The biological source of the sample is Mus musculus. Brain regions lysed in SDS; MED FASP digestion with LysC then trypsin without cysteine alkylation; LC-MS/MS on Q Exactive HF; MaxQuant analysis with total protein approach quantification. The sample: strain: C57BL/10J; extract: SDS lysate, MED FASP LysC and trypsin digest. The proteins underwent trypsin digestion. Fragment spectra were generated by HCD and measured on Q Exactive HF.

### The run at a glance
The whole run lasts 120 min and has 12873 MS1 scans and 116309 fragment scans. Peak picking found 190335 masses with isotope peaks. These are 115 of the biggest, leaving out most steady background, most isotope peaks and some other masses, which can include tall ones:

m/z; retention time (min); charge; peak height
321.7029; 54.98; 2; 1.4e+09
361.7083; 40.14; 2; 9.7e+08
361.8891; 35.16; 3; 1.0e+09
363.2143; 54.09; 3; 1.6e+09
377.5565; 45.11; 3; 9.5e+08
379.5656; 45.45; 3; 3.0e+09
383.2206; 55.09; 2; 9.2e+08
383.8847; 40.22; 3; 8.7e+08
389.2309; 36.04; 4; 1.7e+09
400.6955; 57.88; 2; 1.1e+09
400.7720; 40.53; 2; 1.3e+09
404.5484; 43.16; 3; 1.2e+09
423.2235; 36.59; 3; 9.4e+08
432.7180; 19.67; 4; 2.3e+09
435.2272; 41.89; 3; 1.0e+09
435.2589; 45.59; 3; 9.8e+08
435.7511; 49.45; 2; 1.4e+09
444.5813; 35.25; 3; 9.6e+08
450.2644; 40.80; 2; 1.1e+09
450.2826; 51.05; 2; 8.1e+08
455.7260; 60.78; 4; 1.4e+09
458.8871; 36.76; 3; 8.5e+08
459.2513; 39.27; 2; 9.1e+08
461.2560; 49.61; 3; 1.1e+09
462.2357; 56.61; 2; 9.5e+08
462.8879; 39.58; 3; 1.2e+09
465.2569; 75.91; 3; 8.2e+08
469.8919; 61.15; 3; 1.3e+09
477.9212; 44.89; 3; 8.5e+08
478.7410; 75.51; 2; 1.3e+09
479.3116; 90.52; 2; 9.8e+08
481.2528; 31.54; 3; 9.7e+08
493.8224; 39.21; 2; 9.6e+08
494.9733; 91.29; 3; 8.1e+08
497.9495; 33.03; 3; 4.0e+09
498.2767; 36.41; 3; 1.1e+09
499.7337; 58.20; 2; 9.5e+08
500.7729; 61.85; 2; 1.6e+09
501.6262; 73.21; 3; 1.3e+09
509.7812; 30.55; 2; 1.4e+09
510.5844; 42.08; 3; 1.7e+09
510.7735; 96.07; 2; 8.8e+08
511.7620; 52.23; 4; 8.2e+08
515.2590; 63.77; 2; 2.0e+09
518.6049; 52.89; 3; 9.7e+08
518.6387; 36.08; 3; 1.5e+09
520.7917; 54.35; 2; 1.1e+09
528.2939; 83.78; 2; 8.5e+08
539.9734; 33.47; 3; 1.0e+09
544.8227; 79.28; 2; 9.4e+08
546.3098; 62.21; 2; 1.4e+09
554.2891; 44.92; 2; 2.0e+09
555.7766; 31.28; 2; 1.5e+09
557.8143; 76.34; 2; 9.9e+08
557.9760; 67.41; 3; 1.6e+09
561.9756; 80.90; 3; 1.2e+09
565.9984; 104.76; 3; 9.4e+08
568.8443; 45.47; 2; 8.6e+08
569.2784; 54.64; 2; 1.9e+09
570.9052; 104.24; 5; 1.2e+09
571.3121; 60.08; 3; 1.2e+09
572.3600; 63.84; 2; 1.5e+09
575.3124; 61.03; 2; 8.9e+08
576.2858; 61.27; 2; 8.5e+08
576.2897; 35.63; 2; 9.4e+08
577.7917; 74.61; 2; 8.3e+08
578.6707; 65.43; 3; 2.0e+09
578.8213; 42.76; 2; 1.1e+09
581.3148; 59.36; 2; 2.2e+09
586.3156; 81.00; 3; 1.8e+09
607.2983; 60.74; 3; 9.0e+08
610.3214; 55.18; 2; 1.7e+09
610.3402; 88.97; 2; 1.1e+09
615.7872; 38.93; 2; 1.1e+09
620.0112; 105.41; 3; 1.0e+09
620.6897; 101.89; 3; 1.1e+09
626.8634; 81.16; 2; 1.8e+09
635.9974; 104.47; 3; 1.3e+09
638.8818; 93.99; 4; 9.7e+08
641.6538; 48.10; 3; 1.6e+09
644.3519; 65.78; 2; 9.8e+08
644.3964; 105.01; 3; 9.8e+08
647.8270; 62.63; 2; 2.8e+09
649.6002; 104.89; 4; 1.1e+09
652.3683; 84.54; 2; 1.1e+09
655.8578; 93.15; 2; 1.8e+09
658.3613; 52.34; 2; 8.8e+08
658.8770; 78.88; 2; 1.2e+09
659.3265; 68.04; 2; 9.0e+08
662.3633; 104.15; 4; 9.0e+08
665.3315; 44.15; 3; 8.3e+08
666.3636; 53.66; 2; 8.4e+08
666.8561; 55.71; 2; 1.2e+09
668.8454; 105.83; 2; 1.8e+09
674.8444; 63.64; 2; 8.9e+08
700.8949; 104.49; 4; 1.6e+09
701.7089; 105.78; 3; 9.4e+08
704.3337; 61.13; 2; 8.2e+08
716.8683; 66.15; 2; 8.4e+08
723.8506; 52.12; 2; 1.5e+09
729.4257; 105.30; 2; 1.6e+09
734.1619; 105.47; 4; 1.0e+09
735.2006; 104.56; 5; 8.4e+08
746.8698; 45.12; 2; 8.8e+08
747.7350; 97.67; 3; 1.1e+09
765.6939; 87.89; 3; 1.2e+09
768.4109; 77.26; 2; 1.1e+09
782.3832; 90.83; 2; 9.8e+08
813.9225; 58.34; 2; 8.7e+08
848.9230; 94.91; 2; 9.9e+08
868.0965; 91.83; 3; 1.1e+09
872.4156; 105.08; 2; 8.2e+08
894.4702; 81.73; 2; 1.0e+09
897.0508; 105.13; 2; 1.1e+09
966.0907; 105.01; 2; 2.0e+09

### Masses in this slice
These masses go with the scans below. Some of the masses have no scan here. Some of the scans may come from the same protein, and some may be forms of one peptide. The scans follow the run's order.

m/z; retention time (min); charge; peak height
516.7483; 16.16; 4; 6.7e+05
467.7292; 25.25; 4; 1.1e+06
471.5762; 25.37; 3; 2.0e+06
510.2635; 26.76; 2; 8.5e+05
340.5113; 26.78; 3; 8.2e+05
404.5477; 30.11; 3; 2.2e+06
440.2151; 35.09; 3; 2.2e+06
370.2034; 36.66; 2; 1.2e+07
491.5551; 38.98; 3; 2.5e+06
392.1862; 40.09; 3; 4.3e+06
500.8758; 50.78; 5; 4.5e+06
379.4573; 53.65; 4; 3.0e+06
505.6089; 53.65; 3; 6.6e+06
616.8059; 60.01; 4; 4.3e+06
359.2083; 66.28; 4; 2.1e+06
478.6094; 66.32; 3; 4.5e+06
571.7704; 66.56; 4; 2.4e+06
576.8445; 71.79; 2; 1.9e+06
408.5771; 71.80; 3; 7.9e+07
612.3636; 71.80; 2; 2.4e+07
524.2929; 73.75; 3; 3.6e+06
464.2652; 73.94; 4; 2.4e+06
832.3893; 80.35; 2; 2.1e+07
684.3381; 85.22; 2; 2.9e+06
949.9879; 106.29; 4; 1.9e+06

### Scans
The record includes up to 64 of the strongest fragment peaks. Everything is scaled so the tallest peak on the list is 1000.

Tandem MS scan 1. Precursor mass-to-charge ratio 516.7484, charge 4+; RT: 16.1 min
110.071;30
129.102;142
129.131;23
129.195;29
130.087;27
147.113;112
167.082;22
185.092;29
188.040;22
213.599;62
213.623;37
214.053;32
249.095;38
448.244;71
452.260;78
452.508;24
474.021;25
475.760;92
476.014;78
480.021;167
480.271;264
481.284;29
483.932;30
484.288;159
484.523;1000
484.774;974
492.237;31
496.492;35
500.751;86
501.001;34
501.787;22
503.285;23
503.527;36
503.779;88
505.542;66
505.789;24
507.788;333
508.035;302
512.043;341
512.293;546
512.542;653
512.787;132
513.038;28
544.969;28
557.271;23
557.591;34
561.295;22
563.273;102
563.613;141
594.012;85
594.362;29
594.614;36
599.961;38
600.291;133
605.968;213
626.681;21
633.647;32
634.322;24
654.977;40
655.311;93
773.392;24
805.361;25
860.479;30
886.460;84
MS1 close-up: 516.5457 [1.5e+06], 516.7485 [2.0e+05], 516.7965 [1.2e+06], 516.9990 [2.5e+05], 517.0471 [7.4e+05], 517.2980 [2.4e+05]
Ranking: not identified

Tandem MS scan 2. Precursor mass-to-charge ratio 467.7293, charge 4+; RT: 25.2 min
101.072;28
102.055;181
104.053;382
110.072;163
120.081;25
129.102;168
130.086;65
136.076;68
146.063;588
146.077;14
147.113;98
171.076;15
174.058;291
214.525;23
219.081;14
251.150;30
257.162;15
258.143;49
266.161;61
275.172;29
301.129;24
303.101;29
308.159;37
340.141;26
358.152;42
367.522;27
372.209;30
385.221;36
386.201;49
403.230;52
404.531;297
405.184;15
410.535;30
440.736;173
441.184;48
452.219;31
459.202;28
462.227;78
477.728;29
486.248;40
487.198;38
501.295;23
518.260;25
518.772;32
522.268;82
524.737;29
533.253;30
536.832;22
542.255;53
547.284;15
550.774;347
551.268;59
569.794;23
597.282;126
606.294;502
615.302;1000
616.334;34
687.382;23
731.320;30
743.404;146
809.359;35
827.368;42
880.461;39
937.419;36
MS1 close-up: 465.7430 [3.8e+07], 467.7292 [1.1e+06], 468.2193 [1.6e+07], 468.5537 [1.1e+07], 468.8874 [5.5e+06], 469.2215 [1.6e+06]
Ranking:
1) HLYSRHELTPNEDEK - 90%
Protein: Sodium/hydrogen exchanger 3 (Slc9a3, G3X939)
Fragment ions: {"102.06": "imm(E)", "129.10": "y1-H2O", "110.07": "imm(H)", "147.11": "y1", "462.23": "b7^2+", "136.08": "imm(Y)", "130.09": "y1-NH3", "258.14": "y2-H2O", "518.77": "b8^2+", "251.15": "b2", "731.32": "y6"}

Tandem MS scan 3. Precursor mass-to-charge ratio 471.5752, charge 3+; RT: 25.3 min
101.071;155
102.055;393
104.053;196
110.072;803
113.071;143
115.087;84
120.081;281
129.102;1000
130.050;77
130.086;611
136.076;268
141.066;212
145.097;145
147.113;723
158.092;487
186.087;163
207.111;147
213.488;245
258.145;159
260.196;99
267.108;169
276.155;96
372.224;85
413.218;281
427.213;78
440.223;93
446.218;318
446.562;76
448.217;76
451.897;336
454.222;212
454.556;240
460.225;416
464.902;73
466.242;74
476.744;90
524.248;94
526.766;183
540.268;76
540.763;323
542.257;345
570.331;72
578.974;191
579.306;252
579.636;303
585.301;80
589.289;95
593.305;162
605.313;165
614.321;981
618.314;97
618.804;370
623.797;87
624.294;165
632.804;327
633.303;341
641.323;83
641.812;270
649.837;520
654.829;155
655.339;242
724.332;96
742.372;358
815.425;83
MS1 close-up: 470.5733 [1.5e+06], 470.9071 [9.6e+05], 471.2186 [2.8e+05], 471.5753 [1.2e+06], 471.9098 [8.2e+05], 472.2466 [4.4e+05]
Ranking:
1) NASRIESLEHEK - 99%
Protein: Protein phosphatase 1 regulatory subunit 12A (Ppp1r12a, Q9DBR7)
Fragment ions: {"129.10": "y1-H2O", "614.32": "y10^2+", "110.07": "imm(H)", "147.11": "y1", "130.09": "y1-NH3", "649.84": "y11^2+", "158.09": "a2", "102.06": "imm(E)", "742.37": "y6", "542.26": "y4", "413.22": "y3", "655.34": "y5", "267.11": "int. EH", "605.31": "y10-H2O^2+", "186.09": "b2", "258.15": "y2-H2O", "207.11": "y3^2+", "276.16": "y2", "524.25": "y4-H2O", "641.32": "y11-NH3^2+"}

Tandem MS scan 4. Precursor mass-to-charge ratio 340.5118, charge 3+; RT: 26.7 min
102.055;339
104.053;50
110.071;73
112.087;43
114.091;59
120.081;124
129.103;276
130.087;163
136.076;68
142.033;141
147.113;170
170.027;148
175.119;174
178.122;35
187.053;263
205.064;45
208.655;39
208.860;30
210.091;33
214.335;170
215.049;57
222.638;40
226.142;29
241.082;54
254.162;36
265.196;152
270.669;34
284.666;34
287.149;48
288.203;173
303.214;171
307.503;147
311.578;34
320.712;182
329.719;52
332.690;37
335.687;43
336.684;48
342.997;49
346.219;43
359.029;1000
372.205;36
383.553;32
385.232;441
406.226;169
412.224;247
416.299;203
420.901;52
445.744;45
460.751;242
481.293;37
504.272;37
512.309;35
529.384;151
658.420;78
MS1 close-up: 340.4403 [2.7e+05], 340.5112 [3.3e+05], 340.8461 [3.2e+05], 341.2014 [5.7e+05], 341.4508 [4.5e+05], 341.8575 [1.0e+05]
Ranking:
1) ECEEIIRK - 99%
Protein: Fibrinogen beta chain (Fgb, Q8K0E8)
Fragment ions: {"385.23": "y6-H2O^2+", "102.06": "a1", "129.10": "y1-H2O", "416.30": "y3", "320.71": "y5-H2O^2+", "303.21": "y2", "147.11": "y1", "130.09": "y1-NH3", "265.20": "y4^2+", "529.38": "y4", "658.42": "y5", "215.05": "b2-H2O", "329.72": "y5^2+", "445.74": "y7^2+", "205.06": "a2", "112.09": "imm(R-NH3)", "208.66": "y3^2+"}

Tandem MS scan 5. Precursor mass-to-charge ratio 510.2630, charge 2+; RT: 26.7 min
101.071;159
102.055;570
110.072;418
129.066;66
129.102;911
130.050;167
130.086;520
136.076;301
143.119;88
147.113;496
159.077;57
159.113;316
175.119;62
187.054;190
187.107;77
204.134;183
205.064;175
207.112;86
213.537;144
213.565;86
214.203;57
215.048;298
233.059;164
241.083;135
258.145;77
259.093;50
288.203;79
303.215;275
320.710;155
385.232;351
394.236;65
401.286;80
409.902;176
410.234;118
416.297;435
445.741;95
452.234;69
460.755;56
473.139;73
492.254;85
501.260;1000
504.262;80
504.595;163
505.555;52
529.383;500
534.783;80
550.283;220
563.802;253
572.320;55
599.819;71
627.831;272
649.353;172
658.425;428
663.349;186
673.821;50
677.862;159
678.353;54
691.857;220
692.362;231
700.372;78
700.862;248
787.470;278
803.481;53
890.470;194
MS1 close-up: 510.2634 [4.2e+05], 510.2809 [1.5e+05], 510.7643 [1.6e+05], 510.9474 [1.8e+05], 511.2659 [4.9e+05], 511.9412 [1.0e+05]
The same neutral mass as scan 4, at another charge and at about the same time. Shared peaks include that scan's y1, y2, y3, y4, y5 and y7^2+.
Ranking:
1) ECEEIIRK - 99%
Protein: Fibrinogen beta chain (Fgb, Q8K0E8)
Fragment ions: {"501.26": "parent-H2O^2+", "129.10": "y1-H2O", "102.06": "a1", "130.09": "y1-NH3", "529.38": "y4", "147.11": "y1", "416.30": "y3", "658.43": "y5", "385.23": "y6-H2O^2+", "215.05": "b2-H2O", "787.47": "y6", "303.22": "y2", "890.47": "y7", "205.06": "a2", "233.06": "b2", "320.71": "y5-H2O^2+", "241.08": "int. EE-H2O", "445.74": "y7^2+", "473.14": "b4-H2O", "394.24": "y6^2+", "259.09": "int. EE"}

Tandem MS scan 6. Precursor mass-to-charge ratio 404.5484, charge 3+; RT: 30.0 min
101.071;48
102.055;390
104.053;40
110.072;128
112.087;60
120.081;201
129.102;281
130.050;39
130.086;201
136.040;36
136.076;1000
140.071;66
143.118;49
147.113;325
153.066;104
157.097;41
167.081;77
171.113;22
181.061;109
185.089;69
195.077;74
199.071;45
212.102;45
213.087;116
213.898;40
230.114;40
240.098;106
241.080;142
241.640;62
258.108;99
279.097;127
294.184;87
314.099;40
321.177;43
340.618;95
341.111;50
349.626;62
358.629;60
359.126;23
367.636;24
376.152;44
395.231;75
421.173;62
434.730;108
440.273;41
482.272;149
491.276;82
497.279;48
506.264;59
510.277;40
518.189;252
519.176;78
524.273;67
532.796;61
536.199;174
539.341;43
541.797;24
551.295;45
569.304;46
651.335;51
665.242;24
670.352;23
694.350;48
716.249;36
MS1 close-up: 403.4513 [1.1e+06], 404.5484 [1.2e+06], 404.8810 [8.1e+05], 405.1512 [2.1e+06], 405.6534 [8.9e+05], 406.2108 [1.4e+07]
Ranking:
1) ETLRSTETFK - 99%
Protein: Cilia- and flagella-associated protein 418 (Cfap418, Q3UJP5)
Fragment ions: {"102.06": "a1", "147.11": "y1", "129.10": "y1-H2O", "130.09": "y1-NH3", "120.08": "imm(F)", "482.27": "b4-H2O", "213.09": "b2-H2O", "434.73": "y7^2+", "294.18": "y2", "491.28": "y8^2+", "395.23": "y3", "524.27": "y4", "241.64": "b4-H2O^2+", "532.80": "y9-H2O^2+", "112.09": "imm(R-NH3)", "506.26": "y4-H2O", "694.35": "y6-H2O", "569.30": "b5-H2O", "541.80": "y9^2+", "670.35": "b6-H2O"}

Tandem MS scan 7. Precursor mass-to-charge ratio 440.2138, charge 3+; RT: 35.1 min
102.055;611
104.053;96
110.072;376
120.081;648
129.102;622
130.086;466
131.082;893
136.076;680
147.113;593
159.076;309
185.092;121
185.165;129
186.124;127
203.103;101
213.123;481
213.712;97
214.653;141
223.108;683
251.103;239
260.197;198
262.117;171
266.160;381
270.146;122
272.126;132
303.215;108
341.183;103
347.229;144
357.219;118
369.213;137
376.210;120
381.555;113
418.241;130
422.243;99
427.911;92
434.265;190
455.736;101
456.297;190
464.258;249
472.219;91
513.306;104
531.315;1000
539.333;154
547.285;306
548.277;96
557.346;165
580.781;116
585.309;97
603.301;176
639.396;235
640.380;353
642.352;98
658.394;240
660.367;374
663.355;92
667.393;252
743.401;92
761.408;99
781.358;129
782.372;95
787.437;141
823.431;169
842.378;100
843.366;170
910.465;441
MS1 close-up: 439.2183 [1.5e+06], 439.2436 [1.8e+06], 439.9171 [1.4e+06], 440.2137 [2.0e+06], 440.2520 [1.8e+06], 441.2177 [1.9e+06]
Ranking:
1) SASYSYLEDRK - 99%
Protein: Protein phosphatase 1 regulatory subunit 12A (Ppp1r12a, Q9DBR7)
Fragment ions: {"131.08": "a2", "136.08": "imm(Y)", "129.10": "y1-H2O", "102.06": "imm(E)", "147.11": "y1", "130.09": "y1-NH3", "910.47": "y7", "660.37": "y5", "159.08": "b2", "547.29": "y4", "823.43": "y6", "418.24": "y3", "580.78": "y9^2+", "303.22": "y2", "455.74": "y7^2+", "642.35": "y5-H2O"}

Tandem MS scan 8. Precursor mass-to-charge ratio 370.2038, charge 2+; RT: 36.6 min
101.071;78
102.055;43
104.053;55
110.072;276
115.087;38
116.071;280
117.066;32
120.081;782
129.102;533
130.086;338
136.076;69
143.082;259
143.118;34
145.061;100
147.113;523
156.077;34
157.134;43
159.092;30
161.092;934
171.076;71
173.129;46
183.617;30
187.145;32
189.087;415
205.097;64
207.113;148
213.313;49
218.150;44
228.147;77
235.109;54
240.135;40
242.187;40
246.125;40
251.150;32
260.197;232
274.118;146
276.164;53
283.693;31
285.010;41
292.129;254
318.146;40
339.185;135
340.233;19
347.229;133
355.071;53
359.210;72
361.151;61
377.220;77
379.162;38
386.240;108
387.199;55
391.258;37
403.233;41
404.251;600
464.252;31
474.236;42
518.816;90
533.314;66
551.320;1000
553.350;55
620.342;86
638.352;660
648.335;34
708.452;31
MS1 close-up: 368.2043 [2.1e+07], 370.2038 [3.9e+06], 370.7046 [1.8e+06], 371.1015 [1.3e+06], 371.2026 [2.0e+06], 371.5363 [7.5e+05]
Ranking:
1) TSFGSLK - 99%
Protein: NADH dehydrogenase [ubiquinone] flavoprotein 1, mitochondrial (Ndufv1, Q91YT0)
Fragment ions: {"551.32": "y5", "161.09": "a2", "120.08": "imm(F)", "638.35": "y6", "404.25": "y4", "129.10": "y1-H2O", "147.11": "y1", "189.09": "b2", "130.09": "y1-NH3", "292.13": "int. SFG", "260.20": "y2", "207.11": "int. SF-CO", "274.12": "int. SFG-H2O", "347.23": "y3", "386.24": "y4-H2O", "145.06": "int. GS", "620.34": "y6-H2O", "171.08": "b2-H2O", "533.31": "y5-H2O", "205.10": "int. FG", "235.11": "int. SF", "276.16": "y5^2+", "242.19": "y2-H2O", "318.15": "b3-H2O", "379.16": "int. SFGS", "117.07": "int. GS-CO"}

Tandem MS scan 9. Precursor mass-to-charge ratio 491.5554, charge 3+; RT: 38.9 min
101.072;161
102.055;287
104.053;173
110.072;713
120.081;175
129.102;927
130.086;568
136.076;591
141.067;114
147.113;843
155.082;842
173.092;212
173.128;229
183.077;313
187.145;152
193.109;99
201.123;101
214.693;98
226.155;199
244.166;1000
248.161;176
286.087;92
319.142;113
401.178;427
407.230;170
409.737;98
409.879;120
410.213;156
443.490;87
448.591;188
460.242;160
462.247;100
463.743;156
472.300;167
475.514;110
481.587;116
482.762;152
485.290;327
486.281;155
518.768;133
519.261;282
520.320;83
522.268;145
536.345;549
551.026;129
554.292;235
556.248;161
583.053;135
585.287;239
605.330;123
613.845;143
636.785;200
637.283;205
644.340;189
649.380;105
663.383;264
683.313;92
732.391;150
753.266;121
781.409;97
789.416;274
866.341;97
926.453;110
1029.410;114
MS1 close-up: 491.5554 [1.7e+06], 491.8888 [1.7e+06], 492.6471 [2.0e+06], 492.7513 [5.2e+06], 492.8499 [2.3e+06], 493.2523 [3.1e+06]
Ranking:
1) EACDQHGPDIYPK - 99%
Protein: Oxygen-dependent coproporphyrinogen-III oxidase, mitochondrial (Cpox, P36552)
Fragment ions: {"244.17": "y2", "129.10": "y1-H2O", "147.11": "y1", "155.08": "int. GP", "110.07": "imm(H)", "136.08": "imm(Y)", "130.09": "y1-NH3", "183.08": "b2-H2O", "102.06": "a1", "519.26": "y9-NH3^2+", "789.42": "y7", "585.29": "y10^2+", "173.09": "a2", "637.28": "y11^2+ isotope", "636.79": "y11^2+", "226.16": "y2-H2O", "407.23": "y3", "101.07": "imm(Q)", "463.74": "y8^2+", "732.39": "y6", "518.77": "y9-H2O^2+", "286.09": "b3-H2O", "520.32": "y4"}

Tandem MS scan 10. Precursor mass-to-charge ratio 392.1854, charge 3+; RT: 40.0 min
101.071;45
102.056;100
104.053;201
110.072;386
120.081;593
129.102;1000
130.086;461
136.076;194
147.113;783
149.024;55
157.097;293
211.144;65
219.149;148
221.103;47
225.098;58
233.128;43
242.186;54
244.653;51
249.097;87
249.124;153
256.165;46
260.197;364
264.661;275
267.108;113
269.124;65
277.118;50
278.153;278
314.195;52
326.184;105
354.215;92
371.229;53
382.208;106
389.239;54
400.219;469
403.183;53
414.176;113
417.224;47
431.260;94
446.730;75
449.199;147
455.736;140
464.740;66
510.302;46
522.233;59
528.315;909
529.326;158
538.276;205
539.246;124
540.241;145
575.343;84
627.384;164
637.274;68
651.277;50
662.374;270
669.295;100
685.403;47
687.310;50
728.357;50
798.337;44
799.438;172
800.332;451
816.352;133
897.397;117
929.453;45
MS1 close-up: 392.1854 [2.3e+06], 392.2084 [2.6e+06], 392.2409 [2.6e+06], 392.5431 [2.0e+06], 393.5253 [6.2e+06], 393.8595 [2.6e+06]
Ranking:
1) PYRVYCDMK - 95%
Protein: Fibrinogen beta chain (Fgb, Q8K0E8)
Fragment ions: {"129.10": "y1-H2O", "147.11": "y1", "130.09": "y1-NH3", "278.15": "y2", "104.05": "imm(M)", "136.08": "imm(Y)", "449.20": "b7^2+", "539.25": "y8^2+", "897.40": "b7", "417.22": "b3", "233.13": "a2"}

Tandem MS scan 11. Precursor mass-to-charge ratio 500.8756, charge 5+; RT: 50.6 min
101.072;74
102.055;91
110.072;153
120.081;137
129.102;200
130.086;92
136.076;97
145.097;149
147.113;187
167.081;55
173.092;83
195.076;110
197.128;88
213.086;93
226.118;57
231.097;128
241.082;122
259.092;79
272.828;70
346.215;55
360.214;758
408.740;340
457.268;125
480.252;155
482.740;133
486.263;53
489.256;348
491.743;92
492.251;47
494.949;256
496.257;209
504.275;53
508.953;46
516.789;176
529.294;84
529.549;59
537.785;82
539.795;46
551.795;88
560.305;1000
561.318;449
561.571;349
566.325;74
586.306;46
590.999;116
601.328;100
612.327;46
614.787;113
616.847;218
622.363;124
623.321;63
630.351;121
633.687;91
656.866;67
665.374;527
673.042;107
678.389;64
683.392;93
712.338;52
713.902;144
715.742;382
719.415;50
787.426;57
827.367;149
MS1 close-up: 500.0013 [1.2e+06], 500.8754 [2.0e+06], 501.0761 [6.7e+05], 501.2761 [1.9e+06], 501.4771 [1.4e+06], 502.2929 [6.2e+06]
Ranking:
1) EEPPSLRPAPPPISGGGYRARPAK - 90%
Protein: Fibrinogen beta chain (Fgb, Q8K0E8)
Fragment ions: {"560.31": "y11^2+", "665.37": "y13^2+", "715.74": "y21^3+", "489.26": "b9^2+", "616.85": "y12^2+", "129.10": "y1-H2O", "147.11": "y1", "516.79": "y10^2+", "480.25": "b9-H2O^2+", "713.90": "y14^2+", "231.10": "a2", "241.08": "b2-H2O", "136.08": "imm(Y)", "683.39": "y20^3+", "130.09": "y1-NH3", "102.06": "a1", "551.80": "y11-NH3^2+", "537.79": "b10^2+", "259.09": "b2", "656.87": "y13-NH3^2+", "586.31": "b11^2+"}

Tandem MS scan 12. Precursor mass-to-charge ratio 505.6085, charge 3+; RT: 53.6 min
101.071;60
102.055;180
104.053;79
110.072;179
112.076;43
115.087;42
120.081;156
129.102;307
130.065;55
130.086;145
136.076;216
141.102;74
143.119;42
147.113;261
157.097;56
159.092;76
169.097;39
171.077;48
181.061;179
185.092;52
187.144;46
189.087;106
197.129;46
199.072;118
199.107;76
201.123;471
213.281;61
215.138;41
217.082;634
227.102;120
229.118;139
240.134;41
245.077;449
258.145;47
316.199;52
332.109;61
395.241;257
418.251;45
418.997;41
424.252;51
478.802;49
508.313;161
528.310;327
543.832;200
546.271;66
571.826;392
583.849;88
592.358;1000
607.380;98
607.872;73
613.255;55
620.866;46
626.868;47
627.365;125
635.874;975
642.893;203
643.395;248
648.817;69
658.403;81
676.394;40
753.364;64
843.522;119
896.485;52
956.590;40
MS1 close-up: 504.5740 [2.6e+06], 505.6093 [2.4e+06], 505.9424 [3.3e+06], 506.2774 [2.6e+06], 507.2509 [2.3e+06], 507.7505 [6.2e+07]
Ranking:
1) DESPASWRLGLRK - 90%
Protein: Protein phosphatase 1 regulatory subunit 12A (Ppp1r12a, Q9DBR7)
Fragment ions: {"592.36": "y10^2+", "635.87": "y11^2+", "217.08": "a2", "245.08": "b2", "129.10": "y1-H2O", "147.11": "y1", "395.24": "y10^3+", "543.83": "y9^2+", "102.06": "imm(E)", "508.31": "y8^2+", "130.09": "y1-NH3", "627.37": "y11-NH3^2+", "583.85": "y10-NH3^2+", "159.09": "imm(W)", "141.10": "int. PA-CO", "332.11": "b3", "157.10": "int. SP-CO", "185.09": "int. SP", "424.25": "y11^3+", "626.87": "y11-H2O^2+", "169.10": "int. PA"}

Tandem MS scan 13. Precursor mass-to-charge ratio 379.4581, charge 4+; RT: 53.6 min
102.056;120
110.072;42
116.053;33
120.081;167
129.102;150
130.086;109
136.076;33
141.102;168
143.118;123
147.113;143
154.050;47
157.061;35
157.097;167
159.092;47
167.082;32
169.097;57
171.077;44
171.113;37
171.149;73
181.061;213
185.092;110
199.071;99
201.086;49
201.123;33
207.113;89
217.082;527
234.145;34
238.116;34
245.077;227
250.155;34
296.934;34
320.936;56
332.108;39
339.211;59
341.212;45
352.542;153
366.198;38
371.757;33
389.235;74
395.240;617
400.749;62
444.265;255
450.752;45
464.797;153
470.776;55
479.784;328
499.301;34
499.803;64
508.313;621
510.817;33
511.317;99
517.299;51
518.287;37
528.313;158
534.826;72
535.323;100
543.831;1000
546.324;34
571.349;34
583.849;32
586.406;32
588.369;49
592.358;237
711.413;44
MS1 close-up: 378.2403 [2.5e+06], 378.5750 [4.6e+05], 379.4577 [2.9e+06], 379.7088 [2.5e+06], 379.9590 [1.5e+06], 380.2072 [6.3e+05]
Same neutral mass as scan 12, in a different charge state and at about the same time. Shared peaks include scan 12's b2, b3, y1, y8^2+, y9^2+, y10^2+ and y10^3+.
Ranking:
1) DESPASWRLGLRK - 99%
Protein: Protein phosphatase 1 regulatory subunit 12A (Ppp1r12a, Q9DBR7)
Fragment ions: {"543.83": "y9^2+", "508.31": "y8^2+", "395.24": "y10^3+", "217.08": "a2", "592.36": "y10^2+", "245.08": "b2", "141.10": "int. PA-CO", "157.10": "int. SP-CO", "464.80": "y7^2+", "129.10": "y1-H2O", "147.11": "y1", "143.12": "int. LG-CO", "102.06": "imm(E)", "185.09": "int. SP", "130.09": "y1-NH3", "535.32": "y9-NH3^2+", "534.83": "y9-H2O^2+", "499.80": "y8-NH3^2+", "339.21": "y8^3+", "169.10": "int. PA", "159.09": "imm(W)", "332.11": "b3", "171.11": "int. LG", "371.76": "y6^2+", "583.85": "y10-NH3^2+", "167.08": "int. SP-H2O", "586.41": "y5"}

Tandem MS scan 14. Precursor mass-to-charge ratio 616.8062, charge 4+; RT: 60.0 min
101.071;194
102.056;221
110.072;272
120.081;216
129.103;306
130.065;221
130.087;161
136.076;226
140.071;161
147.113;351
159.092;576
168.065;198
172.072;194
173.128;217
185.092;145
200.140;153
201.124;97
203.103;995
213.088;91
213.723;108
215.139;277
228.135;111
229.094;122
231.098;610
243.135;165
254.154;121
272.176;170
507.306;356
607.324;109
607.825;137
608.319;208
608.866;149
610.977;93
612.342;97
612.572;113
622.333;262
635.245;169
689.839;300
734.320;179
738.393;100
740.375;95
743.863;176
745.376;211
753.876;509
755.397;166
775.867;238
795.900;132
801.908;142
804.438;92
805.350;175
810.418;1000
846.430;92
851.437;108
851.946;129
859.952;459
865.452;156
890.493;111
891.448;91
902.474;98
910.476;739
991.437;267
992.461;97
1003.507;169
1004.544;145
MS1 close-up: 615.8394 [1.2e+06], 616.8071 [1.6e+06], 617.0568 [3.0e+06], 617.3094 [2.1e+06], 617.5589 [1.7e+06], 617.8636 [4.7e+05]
Ranking:
1) TENGGWTVIQNRQDGSVDFGRK - 99%
Protein: Fibrinogen beta chain (Fgb, Q8K0E8)
Fragment ions: {"810.42": "y14^2+", "203.10": "a2", "910.48": "y16^2+", "231.10": "b2", "159.09": "imm(W)", "753.88": "y13^2+", "859.95": "y15^2+", "507.31": "y4", "147.11": "y1", "129.10": "y1-H2O", "689.84": "y12^2+", "622.33": "y5", "102.06": "imm(E)", "173.13": "int. TV-CO", "120.08": "imm(F)", "745.38": "y20^3+", "101.07": "imm(Q)", "172.07": "int. NG", "1003.51": "y17^2+", "130.09": "y1-NH3", "865.45": "y8", "801.91": "y14-NH3^2+", "229.09": "int. NGG", "254.15": "y4^2+", "607.32": "y16^3+", "851.44": "y15-NH3^2+", "201.12": "int. TV", "213.09": "b2-H2O"}

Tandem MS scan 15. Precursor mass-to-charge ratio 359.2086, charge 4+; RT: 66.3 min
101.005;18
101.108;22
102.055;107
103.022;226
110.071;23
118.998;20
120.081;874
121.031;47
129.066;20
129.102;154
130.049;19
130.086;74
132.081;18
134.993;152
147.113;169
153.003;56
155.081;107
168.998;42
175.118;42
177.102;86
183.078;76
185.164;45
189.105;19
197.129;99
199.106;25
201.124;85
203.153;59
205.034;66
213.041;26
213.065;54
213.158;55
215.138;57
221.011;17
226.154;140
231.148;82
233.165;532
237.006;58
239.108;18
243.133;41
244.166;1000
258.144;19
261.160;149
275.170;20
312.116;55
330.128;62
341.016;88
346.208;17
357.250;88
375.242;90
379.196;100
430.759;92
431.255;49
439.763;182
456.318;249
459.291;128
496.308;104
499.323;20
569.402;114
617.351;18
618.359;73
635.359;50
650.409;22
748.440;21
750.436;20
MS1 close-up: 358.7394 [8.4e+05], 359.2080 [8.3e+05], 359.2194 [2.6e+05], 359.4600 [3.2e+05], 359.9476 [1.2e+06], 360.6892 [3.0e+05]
Ranking:
1) EAEILEVLRHPK - 99%
Protein: Oxygen-dependent coproporphyrinogen-III oxidase, mitochondrial (Cpox, P36552)
Fragment ions: {"244.17": "y2", "439.76": "y7^2+", "147.11": "y1", "129.10": "y1-H2O", "226.15": "y2-H2O", "102.06": "a1", "496.31": "y8^2+", "430.76": "y7-H2O^2+", "375.24": "y6^2+", "183.08": "b2-H2O", "130.09": "y1-NH3", "330.13": "b3", "312.12": "b3-H2O", "110.07": "imm(H)", "101.11": "imm(K)", "650.41": "y5"}

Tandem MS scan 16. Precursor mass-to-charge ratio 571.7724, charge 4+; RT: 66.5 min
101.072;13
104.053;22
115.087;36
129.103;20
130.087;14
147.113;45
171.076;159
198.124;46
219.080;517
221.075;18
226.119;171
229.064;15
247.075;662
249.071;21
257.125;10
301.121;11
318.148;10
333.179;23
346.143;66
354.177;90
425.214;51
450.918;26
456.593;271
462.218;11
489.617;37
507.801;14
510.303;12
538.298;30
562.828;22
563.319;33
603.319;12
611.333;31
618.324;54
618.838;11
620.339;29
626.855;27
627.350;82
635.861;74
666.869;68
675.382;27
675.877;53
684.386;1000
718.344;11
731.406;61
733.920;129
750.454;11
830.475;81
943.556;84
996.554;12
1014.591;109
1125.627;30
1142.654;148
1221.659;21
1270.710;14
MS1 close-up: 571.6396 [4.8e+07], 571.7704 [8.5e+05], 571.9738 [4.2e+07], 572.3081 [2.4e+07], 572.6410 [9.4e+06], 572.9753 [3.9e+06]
Ranking: no confident match

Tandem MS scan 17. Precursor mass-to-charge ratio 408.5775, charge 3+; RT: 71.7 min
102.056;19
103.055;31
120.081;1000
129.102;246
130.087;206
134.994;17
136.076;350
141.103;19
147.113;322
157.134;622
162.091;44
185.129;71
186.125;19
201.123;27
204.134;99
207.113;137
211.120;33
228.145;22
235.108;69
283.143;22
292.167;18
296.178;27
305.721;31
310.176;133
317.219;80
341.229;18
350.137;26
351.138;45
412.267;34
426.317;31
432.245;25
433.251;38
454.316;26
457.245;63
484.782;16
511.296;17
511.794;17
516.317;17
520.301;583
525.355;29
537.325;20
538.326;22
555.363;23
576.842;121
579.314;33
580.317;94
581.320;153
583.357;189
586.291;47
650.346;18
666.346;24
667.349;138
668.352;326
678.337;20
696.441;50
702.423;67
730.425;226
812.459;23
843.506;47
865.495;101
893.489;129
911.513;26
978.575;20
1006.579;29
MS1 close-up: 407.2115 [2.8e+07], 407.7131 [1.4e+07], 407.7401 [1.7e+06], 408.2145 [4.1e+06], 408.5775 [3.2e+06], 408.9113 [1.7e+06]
Ranking:
1) AIARLIEFYK - 99%
Protein: NADH dehydrogenase [ubiquinone] flavoprotein 1, mitochondrial (Ndufv1, Q91YT0)
Fragment ions: {"120.08": "imm(F)", "157.13": "a2", "520.30": "y8^2+", "136.08": "imm(Y)", "147.11": "y1", "129.10": "y1-H2O", "130.09": "y1-NH3", "310.18": "y2", "576.84": "y9^2+", "185.13": "b2", "457.25": "y3", "586.29": "y4", "412.27": "b4", "525.36": "b5", "454.32": "int. IARL", "812.46": "y6", "228.15": "int. AR", "102.06": "imm(E)", "292.17": "y2-H2O", "341.23": "int. IAR", "511.79": "y8-H2O^2+ isotope", "511.30": "y8-H2O^2+", "484.78": "y7^2+"}
Likely co-fragmented peptide: FSFDLGK, charge 2, m/z 407.21; its peaks: y2 204.13, b2 235.11, y3 317.22, y4 432.25, y5 579.31, y6 666.35

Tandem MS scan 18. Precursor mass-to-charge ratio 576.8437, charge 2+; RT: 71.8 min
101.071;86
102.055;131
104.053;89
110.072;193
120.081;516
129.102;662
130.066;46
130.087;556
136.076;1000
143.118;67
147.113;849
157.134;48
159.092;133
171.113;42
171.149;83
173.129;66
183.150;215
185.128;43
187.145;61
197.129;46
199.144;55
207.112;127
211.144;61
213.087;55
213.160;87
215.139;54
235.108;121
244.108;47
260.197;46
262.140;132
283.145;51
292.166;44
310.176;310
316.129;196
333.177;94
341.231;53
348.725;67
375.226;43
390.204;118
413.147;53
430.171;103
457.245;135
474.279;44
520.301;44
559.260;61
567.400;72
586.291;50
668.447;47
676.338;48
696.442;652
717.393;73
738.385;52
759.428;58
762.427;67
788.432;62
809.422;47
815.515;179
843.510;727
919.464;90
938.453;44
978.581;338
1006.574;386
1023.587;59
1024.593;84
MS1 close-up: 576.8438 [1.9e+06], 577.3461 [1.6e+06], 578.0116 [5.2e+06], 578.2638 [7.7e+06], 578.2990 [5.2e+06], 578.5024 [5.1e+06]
Relative to scan 17, this peptide measures about 71.04 Da lighter. The two peak together, so the shorter may have broken off the longer in the ion source. The peaks in common include that scan's y1, y2, y3, y4 and y8^2+. Moved by the same mass: scan 17's b4 to 341.23 (b3 here).
Ranking:
1) IARLIEFYK - 99%
Protein: NADH dehydrogenase [ubiquinone] flavoprotein 1, mitochondrial (Ndufv1, Q91YT0)
Fragment ions: {"136.08": "imm(Y)", "147.11": "y1", "843.51": "b7", "129.10": "y1-H2O", "696.44": "b6", "130.09": "y1-NH3", "120.08": "imm(F)", "1006.57": "b8", "978.58": "a8", "310.18": "y2", "815.52": "a7", "457.25": "y3", "102.06": "imm(E)", "390.20": "int. IEF", "567.40": "b5", "348.73": "b6^2+", "341.23": "b3", "586.29": "y4", "157.13": "a2", "668.45": "a6", "292.17": "y2-H2O", "520.30": "y8^2+", "185.13": "b2"}

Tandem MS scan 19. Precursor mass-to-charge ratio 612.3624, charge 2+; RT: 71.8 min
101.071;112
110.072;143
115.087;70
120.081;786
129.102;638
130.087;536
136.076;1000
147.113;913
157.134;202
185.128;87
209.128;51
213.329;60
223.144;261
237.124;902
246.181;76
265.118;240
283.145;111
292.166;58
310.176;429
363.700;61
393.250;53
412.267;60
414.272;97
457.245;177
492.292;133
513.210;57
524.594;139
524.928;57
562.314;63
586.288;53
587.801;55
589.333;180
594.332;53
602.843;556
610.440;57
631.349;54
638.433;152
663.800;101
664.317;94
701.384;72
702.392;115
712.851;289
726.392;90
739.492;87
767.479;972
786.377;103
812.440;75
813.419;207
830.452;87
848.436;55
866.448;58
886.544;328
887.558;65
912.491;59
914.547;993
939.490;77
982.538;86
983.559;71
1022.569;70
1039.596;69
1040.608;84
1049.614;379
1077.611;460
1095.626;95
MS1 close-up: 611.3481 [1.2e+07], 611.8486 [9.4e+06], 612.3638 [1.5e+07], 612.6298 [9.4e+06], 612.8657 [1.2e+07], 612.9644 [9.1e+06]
Same neutral mass as scan 17, at another charge and at about the same time. The peaks in common include that scan's b2, b4, y1, y2, y3 and y4.
Ranking:
1) AIARLIEFYK - 99%
Protein: NADH dehydrogenase [ubiquinone] flavoprotein 1, mitochondrial (Ndufv1, Q91YT0)
Fragment ions: {"136.08": "imm(Y)", "914.55": "b8", "767.48": "b7", "147.11": "y1", "120.08": "imm(F)", "129.10": "y1-H2O", "130.09": "y1-NH3", "1077.61": "b9", "310.18": "y2", "1049.61": "a9", "157.13": "a2", "457.25": "y3", "638.43": "b6", "185.13": "b2", "1040.61": "y8 isotope", "1022.57": "y8-NH3", "1039.60": "y8", "412.27": "b4", "292.17": "y2-H2O", "610.44": "a6", "586.29": "y4"}

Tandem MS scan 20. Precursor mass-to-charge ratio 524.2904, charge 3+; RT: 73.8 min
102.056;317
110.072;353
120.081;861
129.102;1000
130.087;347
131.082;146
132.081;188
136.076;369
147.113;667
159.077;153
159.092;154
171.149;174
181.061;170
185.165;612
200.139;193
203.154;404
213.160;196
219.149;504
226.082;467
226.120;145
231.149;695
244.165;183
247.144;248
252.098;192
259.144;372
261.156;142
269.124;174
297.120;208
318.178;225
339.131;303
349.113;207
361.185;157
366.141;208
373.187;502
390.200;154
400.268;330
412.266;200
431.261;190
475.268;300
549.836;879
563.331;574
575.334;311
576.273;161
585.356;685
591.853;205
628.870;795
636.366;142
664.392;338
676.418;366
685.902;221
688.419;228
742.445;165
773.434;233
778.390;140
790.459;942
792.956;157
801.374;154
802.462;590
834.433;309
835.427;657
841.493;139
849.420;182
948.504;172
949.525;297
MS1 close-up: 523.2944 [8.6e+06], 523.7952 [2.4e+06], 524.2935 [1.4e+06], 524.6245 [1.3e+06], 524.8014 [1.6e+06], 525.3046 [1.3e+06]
Ranking:
1) ENASAGVERLLLGNK - 99%
Protein: Ras-related protein Rab-13 (Rab13, Q9DD03)
Fragment ions: {"129.10": "y1-H2O", "549.84": "y10^2+", "628.87": "y12^2+", "585.36": "y11^2+", "147.11": "y1", "226.08": "b2-H2O", "130.09": "y1-NH3", "664.39": "y13^2+", "102.06": "a1", "318.18": "y3", "297.12": "b3-H2O", "431.26": "y4", "131.08": "y2^2+", "261.16": "y2"}

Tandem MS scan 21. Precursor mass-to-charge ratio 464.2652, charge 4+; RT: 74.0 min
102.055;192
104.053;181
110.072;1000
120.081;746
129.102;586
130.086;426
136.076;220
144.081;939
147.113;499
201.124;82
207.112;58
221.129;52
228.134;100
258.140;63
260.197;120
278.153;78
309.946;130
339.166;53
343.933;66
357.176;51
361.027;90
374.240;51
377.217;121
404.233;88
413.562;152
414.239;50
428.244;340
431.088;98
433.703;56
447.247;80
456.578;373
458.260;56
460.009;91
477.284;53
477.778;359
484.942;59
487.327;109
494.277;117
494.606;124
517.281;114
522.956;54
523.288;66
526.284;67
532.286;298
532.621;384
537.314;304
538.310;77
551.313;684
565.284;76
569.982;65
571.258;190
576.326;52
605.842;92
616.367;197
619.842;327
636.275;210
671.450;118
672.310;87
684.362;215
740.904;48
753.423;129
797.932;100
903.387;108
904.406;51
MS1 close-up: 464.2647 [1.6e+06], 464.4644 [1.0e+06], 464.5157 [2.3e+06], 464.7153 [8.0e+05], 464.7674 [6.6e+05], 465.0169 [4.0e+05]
Ranking:
1) SRDRILNVFHELNLK - 99%
Protein: Sodium/hydrogen exchanger 3 (Slc9a3, G3X939)
Fragment ions: {"110.07": "imm(H)", "120.08": "imm(F)", "551.31": "b9^2+", "129.10": "y1-H2O", "147.11": "y1", "130.09": "y1-NH3", "532.62": "b13^3+ isotope", "456.58": "b11^3+", "477.78": "b8^2+", "428.24": "b7^2+", "619.84": "b10^2+", "532.29": "b13^3+", "684.36": "b11^2+", "616.37": "y5", "102.06": "imm(E)", "413.56": "b10^3+", "753.42": "y6", "377.22": "y6^2+", "260.20": "y2", "494.28": "b12^3+", "487.33": "y4", "797.93": "b13^2+", "228.13": "int. LN", "460.01": "parent-NH3^4+", "569.98": "b14^3+", "258.14": "b4^2+", "339.17": "int. ELN-H2O", "357.18": "int. ELN", "374.24": "y3", "740.90": "b12^2+"}

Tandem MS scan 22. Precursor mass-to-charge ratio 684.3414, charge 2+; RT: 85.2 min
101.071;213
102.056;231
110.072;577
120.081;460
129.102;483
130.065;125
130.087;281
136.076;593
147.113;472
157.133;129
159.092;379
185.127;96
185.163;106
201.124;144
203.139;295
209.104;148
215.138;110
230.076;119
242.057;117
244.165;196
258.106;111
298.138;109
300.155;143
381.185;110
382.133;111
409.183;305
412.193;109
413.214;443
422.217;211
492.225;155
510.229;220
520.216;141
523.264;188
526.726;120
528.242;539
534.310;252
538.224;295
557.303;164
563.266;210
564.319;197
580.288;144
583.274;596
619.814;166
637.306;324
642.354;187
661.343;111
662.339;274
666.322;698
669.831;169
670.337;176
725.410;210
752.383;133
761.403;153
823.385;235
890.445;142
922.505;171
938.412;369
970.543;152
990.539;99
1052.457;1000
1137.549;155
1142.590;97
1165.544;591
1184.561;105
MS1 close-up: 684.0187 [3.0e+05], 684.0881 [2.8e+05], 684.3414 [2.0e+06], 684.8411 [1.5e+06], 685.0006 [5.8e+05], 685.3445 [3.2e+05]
Ranking:
1) HAGGVTGGWDNLLA - 99%
Protein: NADH dehydrogenase [ubiquinone] flavoprotein 1, mitochondrial (Ndufv1, Q91YT0)
Fragment ions: {"1052.46": "b11", "583.27": "b12^2+", "1165.54": "b12", "110.07": "imm(H)", "159.09": "imm(W)", "938.41": "b10", "637.31": "b8", "203.14": "y2", "823.39": "b9", "422.22": "b5", "523.26": "b6", "1137.55": "a12", "209.10": "b2", "580.29": "b7", "526.73": "b11^2+", "412.19": "b9^2+", "185.13": "y2-H2O"}

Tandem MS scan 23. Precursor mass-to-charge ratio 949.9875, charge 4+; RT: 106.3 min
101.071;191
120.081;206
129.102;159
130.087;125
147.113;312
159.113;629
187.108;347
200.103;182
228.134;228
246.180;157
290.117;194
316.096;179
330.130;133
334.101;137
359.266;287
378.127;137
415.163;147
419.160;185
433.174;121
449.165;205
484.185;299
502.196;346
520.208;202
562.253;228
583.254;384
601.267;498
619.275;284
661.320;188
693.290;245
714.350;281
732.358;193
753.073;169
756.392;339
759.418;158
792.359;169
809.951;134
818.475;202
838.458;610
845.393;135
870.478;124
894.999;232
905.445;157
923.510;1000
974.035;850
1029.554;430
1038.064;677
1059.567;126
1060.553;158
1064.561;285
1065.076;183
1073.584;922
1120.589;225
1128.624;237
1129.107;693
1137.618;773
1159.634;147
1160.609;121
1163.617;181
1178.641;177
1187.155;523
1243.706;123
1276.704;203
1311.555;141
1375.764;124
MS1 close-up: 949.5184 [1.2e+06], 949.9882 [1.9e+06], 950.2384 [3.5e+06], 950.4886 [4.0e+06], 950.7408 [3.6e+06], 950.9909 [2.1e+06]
Ranking:
1) SVCETVLMDFDALVQAQTGLGTAAVIVMDRSTDIVK - 99%
Protein: NADH dehydrogenase [ubiquinone] flavoprotein 1, mitochondrial (Ndufv1, Q91YT0)
Fragment ions: {"923.51": "y18^2+", "1073.58": "y21^2+", "974.04": "y19^2+", "1137.62": "y22^2+", "1129.11": "y22-NH3^2+", "1038.06": "y20^2+", "159.11": "a2", "838.46": "y16^2+", "1187.16": "y23^2+", "601.27": "b6-H2O", "1029.55": "y20-NH3^2+", "187.11": "b2", "502.20": "b5-H2O", "147.11": "y1", "359.27": "y3", "1064.56": "y9", "619.28": "b6", "714.35": "b7-H2O", "1128.62": "y22-H2O^2+", "895.00": "y17^2+", "228.13": "int. VQ", "120.08": "imm(F)", "449.17": "int. DFDA", "1276.70": "y11", "520.21": "b5", "818.48": "y7", "290.12": "b3", "732.36": "b7", "101.07": "imm(Q)", "419.16": "b4", "1065.08": "y21-NH3^2+", "200.10": "int. QA", "1163.62": "y10", "1178.64": "y23-NH3^2+", "129.10": "y1-H2O", "759.42": "y14^2+", "246.18": "y2", "1311.56": "b12", "378.13": "int. DFD", "845.39": "b8-H2O", "809.95": "y15^2+", "130.09": "y1-NH3", "1375.76": "y12", "1243.71": "y24^2+", "433.17": "int. VCET"}

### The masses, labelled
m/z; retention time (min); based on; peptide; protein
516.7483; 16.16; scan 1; not assigned; -
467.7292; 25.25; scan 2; HLYSRHELTPNEDEK; Slc9a3
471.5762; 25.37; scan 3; NASRIESLEHEK; Ppp1r12a
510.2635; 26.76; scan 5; ECEEIIRK; Fgb
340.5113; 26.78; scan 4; ECEEIIRK; Fgb
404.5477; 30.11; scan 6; ETLRSTETFK; Cfap418
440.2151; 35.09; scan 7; SASYSYLEDRK; Ppp1r12a
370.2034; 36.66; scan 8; TSFGSLK; Ndufv1
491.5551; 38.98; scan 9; EACDQHGPDIYPK; Cpox
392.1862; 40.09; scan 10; PYRVYCDMK; Fgb
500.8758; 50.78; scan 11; EEPPSLRPAPPPISGGGYRARPAK; Fgb
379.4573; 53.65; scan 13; DESPASWRLGLRK; Ppp1r12a
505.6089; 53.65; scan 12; DESPASWRLGLRK; Ppp1r12a
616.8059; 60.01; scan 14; TENGGWTVIQNRQDGSVDFGRK; Fgb
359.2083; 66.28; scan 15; EAEILEVLRHPK; Cpox
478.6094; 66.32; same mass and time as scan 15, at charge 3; EAEILEVLRHPK; Cpox
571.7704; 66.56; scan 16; not assigned; -
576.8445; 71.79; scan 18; IARLIEFYK; Ndufv1
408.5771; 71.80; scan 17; AIARLIEFYK; Ndufv1
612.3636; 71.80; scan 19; AIARLIEFYK; Ndufv1
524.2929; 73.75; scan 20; ENASAGVERLLLGNK; Rab13
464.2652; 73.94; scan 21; SRDRILNVFHELNLK; Slc9a3
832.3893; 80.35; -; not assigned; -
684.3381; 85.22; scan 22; HAGGVTGGWDNLLA; Ndufv1
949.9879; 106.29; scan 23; SVCETVLMDFDALVQAQTGLGTAAVIVMDRSTDIVK; Ndufv1

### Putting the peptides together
- Scans 2 and 21: 2 peptides of Sodium/hydrogen exchanger 3 (Slc9a3, G3X939). These scans cover residues 522-536 and 629-643 of its 829 residues.
- Scans 3, 7, 12 and 13: 3 peptides of Protein phosphatase 1 regulatory subunit 12A (Ppp1r12a, Q9DBR7). These scans cover residues 330-341, 430-442 and 907-917 of its 1029 residues.
- Scans 4, 5, 10, 11 and 14: 4 peptides of Fibrinogen beta chain (Fgb, Q8K0E8). These scans cover residues 44-67, 230-237 and 255-285 of its 481 residues.
- Scans 8, 17, 18, 19, 22 and 23: 5 peptides of NADH dehydrogenase [ubiquinone] flavoprotein 1, mitochondrial (Ndufv1, Q91YT0). These scans cover residues 30-36, 303-316 and 330-375 of its 464 residues.
- Scans 9 and 15: 2 peptides of Oxygen-dependent coproporphyrinogen-III oxidase, mitochondrial (Cpox, P36552). These scans cover residues 291-303 and 428-439 of its 443 residues.